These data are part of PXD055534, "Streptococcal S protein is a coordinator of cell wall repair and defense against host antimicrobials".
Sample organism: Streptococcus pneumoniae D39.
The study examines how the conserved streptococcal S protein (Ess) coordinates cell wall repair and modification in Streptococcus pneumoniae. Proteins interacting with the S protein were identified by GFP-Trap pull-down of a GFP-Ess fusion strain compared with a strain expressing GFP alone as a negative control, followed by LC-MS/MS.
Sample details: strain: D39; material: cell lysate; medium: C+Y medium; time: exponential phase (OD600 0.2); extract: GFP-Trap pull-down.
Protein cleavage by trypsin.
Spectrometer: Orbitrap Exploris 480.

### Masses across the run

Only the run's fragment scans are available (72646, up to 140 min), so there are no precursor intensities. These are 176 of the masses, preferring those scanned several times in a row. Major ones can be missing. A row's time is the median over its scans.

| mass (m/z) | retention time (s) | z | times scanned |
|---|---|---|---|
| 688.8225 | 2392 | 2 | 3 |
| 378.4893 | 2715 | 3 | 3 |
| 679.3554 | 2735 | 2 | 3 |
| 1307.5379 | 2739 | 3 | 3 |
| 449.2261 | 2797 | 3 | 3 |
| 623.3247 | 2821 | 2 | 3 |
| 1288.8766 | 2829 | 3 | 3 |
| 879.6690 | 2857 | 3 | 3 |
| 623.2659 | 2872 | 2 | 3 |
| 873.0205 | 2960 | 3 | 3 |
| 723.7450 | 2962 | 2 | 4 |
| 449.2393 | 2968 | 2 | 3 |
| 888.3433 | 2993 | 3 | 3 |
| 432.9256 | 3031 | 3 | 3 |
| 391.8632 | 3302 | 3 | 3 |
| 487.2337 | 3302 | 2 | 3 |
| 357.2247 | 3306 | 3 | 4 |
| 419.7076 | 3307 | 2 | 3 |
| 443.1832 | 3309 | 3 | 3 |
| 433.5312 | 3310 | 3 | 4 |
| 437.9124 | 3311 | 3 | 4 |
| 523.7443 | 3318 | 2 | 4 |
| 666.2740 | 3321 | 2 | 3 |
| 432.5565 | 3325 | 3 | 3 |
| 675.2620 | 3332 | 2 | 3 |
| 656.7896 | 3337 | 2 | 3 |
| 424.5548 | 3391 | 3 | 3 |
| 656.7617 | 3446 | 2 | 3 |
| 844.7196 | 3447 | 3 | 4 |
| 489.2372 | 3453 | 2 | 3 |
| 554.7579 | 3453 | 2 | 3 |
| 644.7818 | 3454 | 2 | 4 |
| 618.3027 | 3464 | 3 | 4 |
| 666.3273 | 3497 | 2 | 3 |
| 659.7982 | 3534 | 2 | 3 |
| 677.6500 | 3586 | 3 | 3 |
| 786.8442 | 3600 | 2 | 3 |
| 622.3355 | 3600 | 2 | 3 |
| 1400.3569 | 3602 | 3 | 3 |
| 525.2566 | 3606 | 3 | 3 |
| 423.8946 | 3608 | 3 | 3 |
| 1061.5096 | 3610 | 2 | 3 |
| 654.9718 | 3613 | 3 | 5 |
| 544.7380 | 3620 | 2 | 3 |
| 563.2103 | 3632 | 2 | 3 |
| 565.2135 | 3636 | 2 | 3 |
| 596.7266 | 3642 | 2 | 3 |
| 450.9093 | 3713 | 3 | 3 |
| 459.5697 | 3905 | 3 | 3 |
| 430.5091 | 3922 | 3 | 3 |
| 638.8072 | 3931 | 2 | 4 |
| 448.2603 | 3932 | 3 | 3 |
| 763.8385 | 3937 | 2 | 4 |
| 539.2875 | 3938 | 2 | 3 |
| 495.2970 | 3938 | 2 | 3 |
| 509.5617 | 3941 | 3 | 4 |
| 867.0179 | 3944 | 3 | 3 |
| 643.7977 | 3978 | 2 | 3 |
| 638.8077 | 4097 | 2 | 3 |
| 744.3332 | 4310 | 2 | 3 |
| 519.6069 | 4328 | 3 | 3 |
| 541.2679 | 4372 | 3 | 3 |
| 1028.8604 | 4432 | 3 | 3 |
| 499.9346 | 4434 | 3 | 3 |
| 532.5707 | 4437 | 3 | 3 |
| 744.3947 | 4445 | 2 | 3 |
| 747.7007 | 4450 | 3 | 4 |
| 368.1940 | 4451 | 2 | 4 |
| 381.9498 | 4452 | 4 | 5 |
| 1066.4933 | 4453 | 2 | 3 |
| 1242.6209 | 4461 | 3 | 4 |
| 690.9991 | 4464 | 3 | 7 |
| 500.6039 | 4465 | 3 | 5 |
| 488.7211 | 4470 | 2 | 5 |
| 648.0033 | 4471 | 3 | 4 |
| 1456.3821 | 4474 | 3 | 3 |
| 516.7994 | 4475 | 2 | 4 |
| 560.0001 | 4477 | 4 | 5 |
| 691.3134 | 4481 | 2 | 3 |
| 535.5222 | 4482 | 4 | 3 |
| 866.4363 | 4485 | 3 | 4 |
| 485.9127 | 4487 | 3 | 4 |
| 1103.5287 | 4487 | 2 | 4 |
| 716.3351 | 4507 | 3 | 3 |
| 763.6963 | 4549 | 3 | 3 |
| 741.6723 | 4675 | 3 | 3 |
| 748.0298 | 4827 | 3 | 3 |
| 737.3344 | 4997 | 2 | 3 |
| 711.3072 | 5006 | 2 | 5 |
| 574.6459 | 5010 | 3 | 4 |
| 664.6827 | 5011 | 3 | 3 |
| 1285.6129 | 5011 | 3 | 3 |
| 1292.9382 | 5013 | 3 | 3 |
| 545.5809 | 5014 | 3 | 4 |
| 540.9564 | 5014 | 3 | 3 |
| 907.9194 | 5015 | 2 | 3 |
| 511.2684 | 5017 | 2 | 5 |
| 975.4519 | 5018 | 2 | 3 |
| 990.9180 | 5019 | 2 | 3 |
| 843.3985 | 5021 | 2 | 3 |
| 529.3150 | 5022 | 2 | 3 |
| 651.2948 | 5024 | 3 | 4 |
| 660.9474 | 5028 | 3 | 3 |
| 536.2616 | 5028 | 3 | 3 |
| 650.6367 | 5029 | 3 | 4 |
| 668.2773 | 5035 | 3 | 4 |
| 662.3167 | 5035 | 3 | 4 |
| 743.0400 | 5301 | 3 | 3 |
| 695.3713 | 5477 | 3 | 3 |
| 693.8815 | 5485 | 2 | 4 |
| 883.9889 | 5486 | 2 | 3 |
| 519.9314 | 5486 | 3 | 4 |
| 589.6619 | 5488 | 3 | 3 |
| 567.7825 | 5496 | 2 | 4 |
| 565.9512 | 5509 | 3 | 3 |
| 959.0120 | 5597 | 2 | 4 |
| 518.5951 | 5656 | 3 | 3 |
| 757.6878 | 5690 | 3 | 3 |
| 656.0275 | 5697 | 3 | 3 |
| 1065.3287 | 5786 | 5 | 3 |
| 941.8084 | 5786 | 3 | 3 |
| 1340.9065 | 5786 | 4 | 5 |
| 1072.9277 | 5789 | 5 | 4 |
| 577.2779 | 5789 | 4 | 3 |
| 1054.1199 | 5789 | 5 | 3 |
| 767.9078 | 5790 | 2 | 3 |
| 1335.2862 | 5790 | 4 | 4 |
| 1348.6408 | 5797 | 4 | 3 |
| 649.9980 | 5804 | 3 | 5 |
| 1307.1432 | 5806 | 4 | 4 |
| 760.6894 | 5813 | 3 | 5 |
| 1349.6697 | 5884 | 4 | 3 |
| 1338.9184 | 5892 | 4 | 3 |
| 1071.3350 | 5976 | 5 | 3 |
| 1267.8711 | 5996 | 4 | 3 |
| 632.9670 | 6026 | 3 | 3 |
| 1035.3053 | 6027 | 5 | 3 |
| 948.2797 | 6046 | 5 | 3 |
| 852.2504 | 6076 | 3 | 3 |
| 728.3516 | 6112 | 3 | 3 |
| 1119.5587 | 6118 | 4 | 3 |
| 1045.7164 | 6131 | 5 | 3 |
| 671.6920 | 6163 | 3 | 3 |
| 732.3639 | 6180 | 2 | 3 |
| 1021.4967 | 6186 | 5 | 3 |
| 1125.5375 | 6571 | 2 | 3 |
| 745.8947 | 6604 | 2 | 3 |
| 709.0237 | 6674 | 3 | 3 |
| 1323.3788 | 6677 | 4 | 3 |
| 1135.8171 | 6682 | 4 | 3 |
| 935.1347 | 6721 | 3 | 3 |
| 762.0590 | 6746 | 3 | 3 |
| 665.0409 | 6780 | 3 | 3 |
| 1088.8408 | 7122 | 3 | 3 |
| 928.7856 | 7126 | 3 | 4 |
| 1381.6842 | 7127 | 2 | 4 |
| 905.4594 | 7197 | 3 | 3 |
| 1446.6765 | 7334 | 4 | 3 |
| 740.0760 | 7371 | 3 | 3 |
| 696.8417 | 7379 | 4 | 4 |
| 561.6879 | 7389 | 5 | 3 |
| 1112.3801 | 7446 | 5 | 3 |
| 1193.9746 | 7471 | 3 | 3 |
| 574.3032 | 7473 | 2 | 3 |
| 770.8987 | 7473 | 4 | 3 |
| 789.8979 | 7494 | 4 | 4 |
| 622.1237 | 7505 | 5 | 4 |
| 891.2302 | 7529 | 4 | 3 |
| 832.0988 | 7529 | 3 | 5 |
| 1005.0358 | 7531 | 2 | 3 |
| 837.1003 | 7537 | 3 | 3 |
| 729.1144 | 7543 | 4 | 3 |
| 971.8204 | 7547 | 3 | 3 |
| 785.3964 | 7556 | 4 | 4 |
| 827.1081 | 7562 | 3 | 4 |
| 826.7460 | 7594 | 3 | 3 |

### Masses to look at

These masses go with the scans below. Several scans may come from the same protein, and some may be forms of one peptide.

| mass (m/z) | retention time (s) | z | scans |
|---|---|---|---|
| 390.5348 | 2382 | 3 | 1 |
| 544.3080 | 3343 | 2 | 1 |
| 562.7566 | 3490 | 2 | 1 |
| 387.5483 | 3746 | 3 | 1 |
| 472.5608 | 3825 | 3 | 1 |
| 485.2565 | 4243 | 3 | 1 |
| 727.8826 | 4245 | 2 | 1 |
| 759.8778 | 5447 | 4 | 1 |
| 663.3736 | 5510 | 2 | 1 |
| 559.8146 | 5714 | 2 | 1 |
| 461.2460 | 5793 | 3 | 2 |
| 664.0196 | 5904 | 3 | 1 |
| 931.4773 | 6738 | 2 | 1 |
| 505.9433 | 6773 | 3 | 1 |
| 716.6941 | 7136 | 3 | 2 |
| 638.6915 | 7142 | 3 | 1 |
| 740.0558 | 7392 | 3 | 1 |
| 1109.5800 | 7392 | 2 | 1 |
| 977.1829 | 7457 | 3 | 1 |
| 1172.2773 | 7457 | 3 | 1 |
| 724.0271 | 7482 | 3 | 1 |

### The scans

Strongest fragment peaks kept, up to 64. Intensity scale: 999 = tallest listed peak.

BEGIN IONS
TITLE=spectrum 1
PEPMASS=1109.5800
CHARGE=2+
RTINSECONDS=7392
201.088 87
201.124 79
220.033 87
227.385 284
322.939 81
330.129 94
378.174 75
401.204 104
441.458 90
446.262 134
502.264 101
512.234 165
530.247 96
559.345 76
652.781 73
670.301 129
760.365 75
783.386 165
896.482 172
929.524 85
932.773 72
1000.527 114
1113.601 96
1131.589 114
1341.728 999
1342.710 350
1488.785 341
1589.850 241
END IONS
What it could be: {"TVAEEVTFPLSDQEIILGEK": "almost certain, 99%"}
Protein: Peptide deformylase (def, Q04JP7)
Identified fragments: internal AE (201.088); b2 (201.124); internal AEE (330.129); b4 (401.204); y4 (446.262); b5-18 (512.234); b5 (530.247); y5 (559.345); internal PLSDQE (670.301); y8 (929.524); y18-18^2 (1000.527); y10 (1131.589); y12 (1341.728); y13 (1488.785); y14 (1589.850)

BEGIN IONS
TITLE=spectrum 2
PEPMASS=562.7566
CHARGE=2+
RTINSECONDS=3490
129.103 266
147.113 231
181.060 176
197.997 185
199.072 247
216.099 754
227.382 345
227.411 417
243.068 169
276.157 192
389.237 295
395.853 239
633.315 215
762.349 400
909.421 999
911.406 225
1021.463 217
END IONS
What it could be: {"SQFEEDLEK": "almost certain, 99%"}
Protein: Phosphate-specific transport system accessory protein PhoU (SPD_1227, A0A0H2ZMB2)
Identified fragments: y1-18 (129.103); y1 (147.113); b2-17 (199.072); b2 (216.099); y2 (276.157); y3 (389.237); y5 (633.315); y6 (762.349); y7 (909.421)

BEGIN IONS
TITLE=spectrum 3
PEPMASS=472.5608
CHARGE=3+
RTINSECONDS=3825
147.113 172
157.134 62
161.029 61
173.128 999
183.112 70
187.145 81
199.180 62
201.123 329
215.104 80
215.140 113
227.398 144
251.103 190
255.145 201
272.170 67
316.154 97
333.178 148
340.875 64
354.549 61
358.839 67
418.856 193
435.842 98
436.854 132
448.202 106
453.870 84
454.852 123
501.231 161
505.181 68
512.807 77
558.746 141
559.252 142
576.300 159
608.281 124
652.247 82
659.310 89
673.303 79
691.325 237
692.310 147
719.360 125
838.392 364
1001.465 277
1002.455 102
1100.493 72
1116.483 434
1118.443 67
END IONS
What it could be: {"VTVDYFDKDGEK": "almost certain, 99%"}
Protein: Peptide deformylase (def, Q04JP7)
Identified fragments: y1 (147.113); a2 (173.128); b2-18 (183.112); b2 (201.123); internal VD (215.104); y3-17 (316.154); y3 (333.178); y4 (448.202); y8^2 (501.231); y9^2 (558.746); y9^2 iso1 (559.252); y5 (576.300); y10^2 (608.281); y6 (691.325); y7 (838.392); y8 (1001.465); y9 (1116.483)

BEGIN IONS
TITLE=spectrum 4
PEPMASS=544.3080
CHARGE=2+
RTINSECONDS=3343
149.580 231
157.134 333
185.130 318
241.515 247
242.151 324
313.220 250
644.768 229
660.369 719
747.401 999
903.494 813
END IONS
What it could be: {"LAGVSPTTVSR": "highly likely, 90%"}
Protein: Sucrose operon repressor (scrR, A0A0H2ZNG0)
Identified fragments: a2 (157.134); b2 (185.130); b3 (242.151); y6 (660.369); y7 (747.401); y9 (903.494)

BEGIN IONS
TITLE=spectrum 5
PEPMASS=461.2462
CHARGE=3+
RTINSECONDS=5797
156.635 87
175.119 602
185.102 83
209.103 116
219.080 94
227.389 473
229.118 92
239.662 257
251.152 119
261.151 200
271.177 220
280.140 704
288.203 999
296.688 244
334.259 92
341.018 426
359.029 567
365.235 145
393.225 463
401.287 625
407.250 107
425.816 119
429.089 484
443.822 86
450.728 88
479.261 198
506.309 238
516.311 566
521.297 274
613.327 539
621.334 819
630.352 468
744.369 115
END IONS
What it could be: {"AAHLIDMNDIIR": "almost certain, 99%"}
Protein: Peptide deformylase (def, Q04JP7)
Identified fragments: y1 (175.119); internal AH (209.103); internal ID (229.118); internal HL (251.152); y2-17 (271.177); b3 (280.140); y2 (288.203); b4 (393.225); y3 (401.287); internal HLID (479.261); b5 (506.309); y4 (516.311); y5-17 (613.327); b6 (621.334); y5 (630.352); y6-17 (744.369)

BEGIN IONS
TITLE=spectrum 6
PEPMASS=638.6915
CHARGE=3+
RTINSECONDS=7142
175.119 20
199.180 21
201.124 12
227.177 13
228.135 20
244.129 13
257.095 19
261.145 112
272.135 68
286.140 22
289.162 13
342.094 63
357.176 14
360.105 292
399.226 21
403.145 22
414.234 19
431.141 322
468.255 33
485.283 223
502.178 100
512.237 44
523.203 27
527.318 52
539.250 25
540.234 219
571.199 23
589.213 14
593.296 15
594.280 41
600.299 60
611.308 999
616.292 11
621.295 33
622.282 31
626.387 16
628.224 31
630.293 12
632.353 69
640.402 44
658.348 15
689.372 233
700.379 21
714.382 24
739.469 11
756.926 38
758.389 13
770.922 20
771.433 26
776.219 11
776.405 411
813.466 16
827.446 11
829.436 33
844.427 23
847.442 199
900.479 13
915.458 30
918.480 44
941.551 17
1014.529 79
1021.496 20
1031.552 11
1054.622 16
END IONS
What it could be: {"INEKDPFAVKDGLLILE": "highly likely, 90%"}
Protein: Peptide deformylase (def, Q04JP7)
Identified fragments: b2 (228.135); y2 (261.145); b3 (357.176); y10-17^2 (527.318); b5 (600.299); b13^2 (714.382); b14^2 (770.922); b7 (844.427); b8 (915.458); b9 (1014.529)

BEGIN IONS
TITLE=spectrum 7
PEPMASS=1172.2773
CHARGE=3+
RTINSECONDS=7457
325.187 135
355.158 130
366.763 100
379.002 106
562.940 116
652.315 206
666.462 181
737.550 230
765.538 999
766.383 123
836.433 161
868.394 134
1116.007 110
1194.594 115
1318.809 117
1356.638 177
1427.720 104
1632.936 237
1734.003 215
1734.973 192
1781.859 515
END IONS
What it could be: {"RIIAVLVPNIVEEGETPQEAYDLEAIMYNPK": "about even, 60%"}
Protein: Peptide deformylase (def, Q04JP7), if the peptide is right
Identified fragments: internal PNI (325.187); y5 (652.315); b6 (666.462); b7 (765.538); y7 (836.433); y11 (1356.638); b15 (1632.936); b16 (1734.003); y15 (1781.859)

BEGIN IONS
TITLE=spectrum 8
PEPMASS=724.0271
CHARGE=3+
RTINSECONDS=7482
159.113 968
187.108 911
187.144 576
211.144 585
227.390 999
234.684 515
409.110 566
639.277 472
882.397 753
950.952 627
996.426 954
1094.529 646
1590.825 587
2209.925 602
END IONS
What it could be: {"SVVEAALDLYLNGSVDDAYR": "about even, 60%"}
Protein: Phosphate-specific transport system accessory protein PhoU (SPD_1227, A0A0H2ZMB2), if the peptide is right
Identified fragments: a2 (159.113); b2 (187.108); y5 (639.277); y8 (882.397); y9 (996.426)

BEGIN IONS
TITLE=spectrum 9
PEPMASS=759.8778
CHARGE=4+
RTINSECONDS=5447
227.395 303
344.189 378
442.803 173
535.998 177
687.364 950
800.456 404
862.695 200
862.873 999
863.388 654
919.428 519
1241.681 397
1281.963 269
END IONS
What it could be: {"ATLTHVGDSM[Oxidation]DHVTDQLQATVLPTDNIK": "about even, 60%"}
Protein: Carbamoyl phosphate synthase small chain (carA, P63733), if the peptide is right
Identified fragments: y6^2 (344.189); y6 (687.364); y7 (800.456); b17^2 (919.428)

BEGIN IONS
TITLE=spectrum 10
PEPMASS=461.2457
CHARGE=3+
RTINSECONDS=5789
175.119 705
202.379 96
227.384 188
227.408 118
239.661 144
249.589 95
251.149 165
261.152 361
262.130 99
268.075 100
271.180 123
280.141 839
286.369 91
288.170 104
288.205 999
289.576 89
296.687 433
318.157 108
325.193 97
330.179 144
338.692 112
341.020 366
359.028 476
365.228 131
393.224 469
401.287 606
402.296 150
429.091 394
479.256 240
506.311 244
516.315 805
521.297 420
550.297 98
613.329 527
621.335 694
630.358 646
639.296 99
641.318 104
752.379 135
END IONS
The same precursor as scan 5 and at about the same time. The peaks in common include scan 5's b4, b5, b6, y1, y2, y3, y4 and y5.
What it could be: {"AAHLIDMNDIIR": "almost certain, 99%"}
Protein: Peptide deformylase (def, Q04JP7)
Identified fragments: y1 (175.119); internal HL (251.149); b3-18 (262.130); y2-17 (271.180); b3 (280.141); y2 (288.205); a4 (365.228); b4 (393.224); y3 (401.287); b5 (506.311); y4 (516.315); y5-17 (613.329); b6 (621.335); y5 (630.358); b7 (752.379)

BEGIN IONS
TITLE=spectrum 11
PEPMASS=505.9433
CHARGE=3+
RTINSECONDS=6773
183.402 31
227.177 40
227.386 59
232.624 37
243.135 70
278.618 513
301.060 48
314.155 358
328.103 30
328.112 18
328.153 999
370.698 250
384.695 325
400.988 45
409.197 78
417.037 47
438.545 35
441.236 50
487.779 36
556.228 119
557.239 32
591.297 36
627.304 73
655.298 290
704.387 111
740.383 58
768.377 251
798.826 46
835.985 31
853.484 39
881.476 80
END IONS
What it could be: not identified

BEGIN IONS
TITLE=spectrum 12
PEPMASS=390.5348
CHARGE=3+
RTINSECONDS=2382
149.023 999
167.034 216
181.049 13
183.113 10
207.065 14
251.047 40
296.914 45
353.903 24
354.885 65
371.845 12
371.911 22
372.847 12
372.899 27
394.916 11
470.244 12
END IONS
What it could be: {"EVAEASLSAHR": "about even, 60%"}
Protein: Pyridoxal phosphate homeostasis protein (ylmE, A0A0H2ZNL5), if the peptide is right
Identified fragments: y4 (470.244)

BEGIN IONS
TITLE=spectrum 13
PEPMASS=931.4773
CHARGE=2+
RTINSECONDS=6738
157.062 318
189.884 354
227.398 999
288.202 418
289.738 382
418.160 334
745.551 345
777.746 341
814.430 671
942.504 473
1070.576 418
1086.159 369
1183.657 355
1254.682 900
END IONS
What it could be: {"SFEMIALQQPVSQDLR": "highly likely, 90%"}
Protein: Phosphate-specific transport system accessory protein PhoU (SPD_1227, A0A0H2ZMB2)
Identified fragments: y2 (288.202); y7 (814.430); y8 (942.504); y9 (1070.576); y10 (1183.657); y11 (1254.682)

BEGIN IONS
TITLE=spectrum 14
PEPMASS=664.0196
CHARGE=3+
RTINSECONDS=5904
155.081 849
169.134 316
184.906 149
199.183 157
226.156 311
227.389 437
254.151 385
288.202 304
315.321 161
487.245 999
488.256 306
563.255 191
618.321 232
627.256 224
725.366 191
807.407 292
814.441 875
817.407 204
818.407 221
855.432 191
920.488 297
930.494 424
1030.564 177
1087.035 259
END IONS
What it could be: {"KSFEMIALQQPVSQDLR": "highly likely, 90%"}
Protein: Phosphate-specific transport system accessory protein PhoU (SPD_1227, A0A0H2ZMB2)
Identified fragments: y2 (288.202); y5 (618.321); b7 (807.407); y7 (814.441); b8 (920.488)

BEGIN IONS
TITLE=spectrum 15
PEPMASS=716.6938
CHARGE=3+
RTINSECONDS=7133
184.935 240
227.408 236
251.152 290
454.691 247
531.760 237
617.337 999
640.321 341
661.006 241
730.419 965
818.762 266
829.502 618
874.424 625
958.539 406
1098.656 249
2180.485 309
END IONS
What it could be: {"LHNQFYAMGQEVLSQINR": "highly likely, 90%"}
Protein: Phosphate-specific transport system accessory protein PhoU (SPD_1227, A0A0H2ZMB2)
Identified fragments: b2 (251.152); y5 (617.337); b5 (640.321); y6 (730.419); y7 (829.502); b7 (874.424); y8 (958.539)

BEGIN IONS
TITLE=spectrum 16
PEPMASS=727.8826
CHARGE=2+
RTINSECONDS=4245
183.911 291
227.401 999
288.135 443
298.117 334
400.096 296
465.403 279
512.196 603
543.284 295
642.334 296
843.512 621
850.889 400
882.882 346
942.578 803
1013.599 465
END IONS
What it could be: {"MGDHAVAIAQATIR isolated at M+1": "about even, 60%"}
Protein: Phosphate-specific transport system accessory protein PhoU (SPD_1227, A0A0H2ZMB2), if the peptide is right
Identified fragments: b5 (512.196); y8 (843.512); y9 (942.578); y10 (1013.599)

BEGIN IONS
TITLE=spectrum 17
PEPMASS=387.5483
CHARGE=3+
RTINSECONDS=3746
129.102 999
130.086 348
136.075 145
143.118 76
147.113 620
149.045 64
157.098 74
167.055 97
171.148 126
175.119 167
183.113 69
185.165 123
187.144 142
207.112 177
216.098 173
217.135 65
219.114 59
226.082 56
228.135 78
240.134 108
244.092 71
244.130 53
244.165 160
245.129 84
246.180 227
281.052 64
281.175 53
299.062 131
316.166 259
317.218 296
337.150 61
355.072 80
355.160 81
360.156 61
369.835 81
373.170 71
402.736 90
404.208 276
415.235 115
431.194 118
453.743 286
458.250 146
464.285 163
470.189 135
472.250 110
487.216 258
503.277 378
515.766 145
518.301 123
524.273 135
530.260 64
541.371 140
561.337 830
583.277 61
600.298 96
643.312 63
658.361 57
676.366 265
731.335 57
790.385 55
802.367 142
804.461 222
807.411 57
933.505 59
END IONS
What it could be: {"INEKDPFAVK": "almost certain, 99%"}
Protein: Peptide deformylase (def, Q04JP7)
Identified fragments: y1-18 (129.102); y1-17 (130.086); y1 (147.113); b2 (228.135); y2 (246.180); y5^2 (281.175); internal PFA (316.166); y3 (317.218); internal EKD-18 (355.160); internal DPF (360.156); internal EKD (373.170); y7^2 (402.736); internal PFAV (415.235); internal DPFA (431.194); y8-18^2 (458.250); y4 (464.285); internal NEKD (487.216); y9-17^2 (515.766); y9^2 (524.273); y5 (561.337); b5-17 (583.277); b5 (600.298); y6-18 (658.361); y6 (676.366); y7 (804.461); y8 (933.505)

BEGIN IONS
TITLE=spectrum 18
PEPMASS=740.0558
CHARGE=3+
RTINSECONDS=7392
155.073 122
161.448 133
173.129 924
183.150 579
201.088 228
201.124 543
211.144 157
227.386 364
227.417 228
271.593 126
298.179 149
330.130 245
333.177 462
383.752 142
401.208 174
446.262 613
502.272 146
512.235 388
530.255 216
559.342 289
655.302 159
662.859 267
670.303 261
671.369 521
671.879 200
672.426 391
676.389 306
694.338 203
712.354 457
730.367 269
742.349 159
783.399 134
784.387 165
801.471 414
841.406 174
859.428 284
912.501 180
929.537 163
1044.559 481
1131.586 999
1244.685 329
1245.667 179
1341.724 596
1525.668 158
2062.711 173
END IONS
Same neutral mass as scan 1, at another charge and at about the same time. Recurring here: that scan's b2, b4, b5, y4, y5, y8, y10 and y12.
What it could be: {"TVAEEVTFPLSDQEIILGEK": "almost certain, 99%"}
Protein: Peptide deformylase (def, Q04JP7)
Identified fragments: a2 (173.129); internal PL-28 (183.150); internal AE (201.088); b2 (201.124); internal PL (211.144); internal PLS (298.179); internal AEE (330.130); y3 (333.177); b4 (401.208); y4 (446.262); b5-18 (512.235); b5 (530.255); y5 (559.342); y12-17^2 (662.859); internal PLSDQE (670.303); y12^2 (671.369); y6 (672.426); b7-18 (712.354); b7 (730.367); y7 (801.471); b8-18 (859.428); y8-17 (912.501); y8 (929.537); y9 (1044.559); y10 (1131.586); y11 (1244.685); y12 (1341.724)

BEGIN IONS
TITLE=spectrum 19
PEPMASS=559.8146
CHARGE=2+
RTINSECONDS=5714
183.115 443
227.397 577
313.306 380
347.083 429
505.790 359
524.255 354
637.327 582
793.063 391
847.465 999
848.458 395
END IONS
What it could be: {"VTAPIISFDR": "highly likely, 90%"}
Protein: Sucrose operon repressor (scrR, A0A0H2ZNG0)
Identified fragments: b2-18 (183.115); y4 (524.255); y5 (637.327); y7 (847.465)

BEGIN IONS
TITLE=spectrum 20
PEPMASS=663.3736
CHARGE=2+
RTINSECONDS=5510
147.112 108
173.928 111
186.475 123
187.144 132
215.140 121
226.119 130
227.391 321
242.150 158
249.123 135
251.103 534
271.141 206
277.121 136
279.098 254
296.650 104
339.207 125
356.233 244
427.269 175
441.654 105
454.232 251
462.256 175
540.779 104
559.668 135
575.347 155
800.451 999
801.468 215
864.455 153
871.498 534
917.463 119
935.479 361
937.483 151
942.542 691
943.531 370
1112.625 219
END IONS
What it could be: {"GGVGLAAPQLDISK": "almost certain, 99%"}
Protein: Peptide deformylase (def, Q04JP7)
Identified fragments: y1 (147.112); internal GLA (242.150); b4 (271.141); internal PQLD (454.232); y4 (462.256); y5 (575.347); y7 (800.451); y8 (871.498); y9 (942.542); y11 (1112.625)

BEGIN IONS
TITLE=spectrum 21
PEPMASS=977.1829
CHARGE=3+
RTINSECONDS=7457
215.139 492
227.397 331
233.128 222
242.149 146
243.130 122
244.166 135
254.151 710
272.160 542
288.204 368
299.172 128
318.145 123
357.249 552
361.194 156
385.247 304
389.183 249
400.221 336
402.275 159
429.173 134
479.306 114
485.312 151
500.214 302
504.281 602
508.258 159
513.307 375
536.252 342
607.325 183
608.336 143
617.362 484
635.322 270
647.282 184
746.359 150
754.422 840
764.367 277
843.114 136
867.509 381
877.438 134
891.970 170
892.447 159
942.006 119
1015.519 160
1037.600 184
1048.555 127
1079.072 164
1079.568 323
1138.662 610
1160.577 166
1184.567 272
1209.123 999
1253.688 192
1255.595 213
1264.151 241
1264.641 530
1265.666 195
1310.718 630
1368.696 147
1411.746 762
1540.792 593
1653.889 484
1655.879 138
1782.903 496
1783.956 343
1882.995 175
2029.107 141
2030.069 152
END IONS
What it could be: {"ITGIQPYGAFVELETGDTGLIHISEIR": "almost certain, 99%"}
Protein: General stress protein 13, putative (SPD_1366, A0A0H2ZPW2)
Identified fragments: b2 (215.139); internal IQ (242.149); a3 (244.166); b3-18 (254.151); b3 (272.160); y2 (288.204); internal GIQ (299.172); internal PYG (318.145); a4 (357.249); b4 (385.247); internal QPY (389.183); y3-17 (400.221); a5 (485.312); y4 (504.281); b5 (513.307); internal PYGAF (536.252); y5 (617.362); internal PYGAFV (635.322); y6 (754.422); y7 (867.509); y16^2 (891.970); y9 (1037.600); b10 (1048.555); y20^2 (1079.072); y20^2 iso1 (1079.568); y10 (1138.662); y21^2 (1160.577); y22^2 (1209.123); y11 (1253.688); y23-18^2 (1264.151); y23-17^2 (1264.641); y12 (1310.718); y13 (1411.746); y14 (1540.792); y15 (1653.889); y16 (1782.903)

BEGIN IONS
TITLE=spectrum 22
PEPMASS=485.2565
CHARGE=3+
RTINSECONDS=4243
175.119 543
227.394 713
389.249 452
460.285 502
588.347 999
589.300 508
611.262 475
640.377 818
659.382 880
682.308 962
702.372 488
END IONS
What it could be: {"MGDHAVAIAQATIR": "almost certain, 99%"}
Protein: Phosphate-specific transport system accessory protein PhoU (SPD_1227, A0A0H2ZMB2)
Identified fragments: y1 (175.119); y3 (389.249); y4 (460.285); y5 (588.347); b6 (611.262); y6 (659.382); b7 (682.308)

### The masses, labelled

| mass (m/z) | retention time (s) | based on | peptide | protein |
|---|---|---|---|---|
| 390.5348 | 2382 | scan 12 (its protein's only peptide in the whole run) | EVAEASLSAHR (uncertain) | ylmE, if the peptide is right (rests on one peptide) |
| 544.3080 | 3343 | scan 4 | LAGVSPTTVSR | scrR |
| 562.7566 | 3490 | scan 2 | SQFEEDLEK | Phosphate-specific transport system accessory protein PhoU (A0A0H2ZMB2) |
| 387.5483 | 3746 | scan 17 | INEKDPFAVK | def |
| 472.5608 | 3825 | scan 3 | VTVDYFDKDGEK | def |
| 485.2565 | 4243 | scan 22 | MGDHAVAIAQATIR | Phosphate-specific transport system accessory protein PhoU (A0A0H2ZMB2) |
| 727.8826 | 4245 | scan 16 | MGDHAVAIAQATIR isolated at M+1 (uncertain) | Phosphate-specific transport system accessory protein PhoU (A0A0H2ZMB2), if the peptide is right |
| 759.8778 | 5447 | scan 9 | ATLTHVGDSM[Oxidation]DHVTDQLQATVLPTDNIK (uncertain) | carA, if the peptide is right |
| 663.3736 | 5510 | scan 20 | GGVGLAAPQLDISK | def |
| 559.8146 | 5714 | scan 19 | VTAPIISFDR | scrR |
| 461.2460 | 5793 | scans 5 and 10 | AAHLIDMNDIIR | def |
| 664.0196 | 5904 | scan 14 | KSFEMIALQQPVSQDLR | Phosphate-specific transport system accessory protein PhoU (A0A0H2ZMB2) |
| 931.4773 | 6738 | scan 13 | SFEMIALQQPVSQDLR | Phosphate-specific transport system accessory protein PhoU (A0A0H2ZMB2) |
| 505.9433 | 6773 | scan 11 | unknown | - |
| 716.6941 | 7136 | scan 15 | LHNQFYAMGQEVLSQINR | Phosphate-specific transport system accessory protein PhoU (A0A0H2ZMB2) |
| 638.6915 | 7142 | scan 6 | INEKDPFAVKDGLLILE | def |
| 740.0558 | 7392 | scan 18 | TVAEEVTFPLSDQEIILGEK | def |
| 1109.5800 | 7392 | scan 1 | TVAEEVTFPLSDQEIILGEK | def |
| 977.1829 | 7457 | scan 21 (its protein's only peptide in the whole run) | ITGIQPYGAFVELETGDTGLIHISEIR | General stress protein 13, putative (A0A0H2ZPW2) (rests on one peptide) |
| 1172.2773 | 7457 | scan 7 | RIIAVLVPNIVEEGETPQEAYDLEAIMYNPK (uncertain) | def, if the peptide is right |
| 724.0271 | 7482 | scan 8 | SVVEAALDLYLNGSVDDAYR (uncertain) | Phosphate-specific transport system accessory protein PhoU (A0A0H2ZMB2), if the peptide is right |

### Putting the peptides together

- Scans 1, 3, 5, 6, 10, 17, 18 and 20: 6 peptides of Peptide deformylase (def, Q04JP7). These scans cover residues 10-21, 29-48, 69-82, 147-158 and 187-203 of its 203 residues. Scan 7 may belong here too.
- Scans 2, 13, 14, 15 and 22: 5 peptides of Phosphate-specific transport system accessory protein PhoU (SPD_1227, A0A0H2ZMB2). These scans cover residues 4-30, 63-79 and 94-107 of its 217 residues. Scans 8 and 16 may belong here too.
- Scans 4 and 19: 2 peptides of Sucrose operon repressor (scrR, A0A0H2ZNG0). These scans cover residues 11-21 and 135-144 of its 321 residues.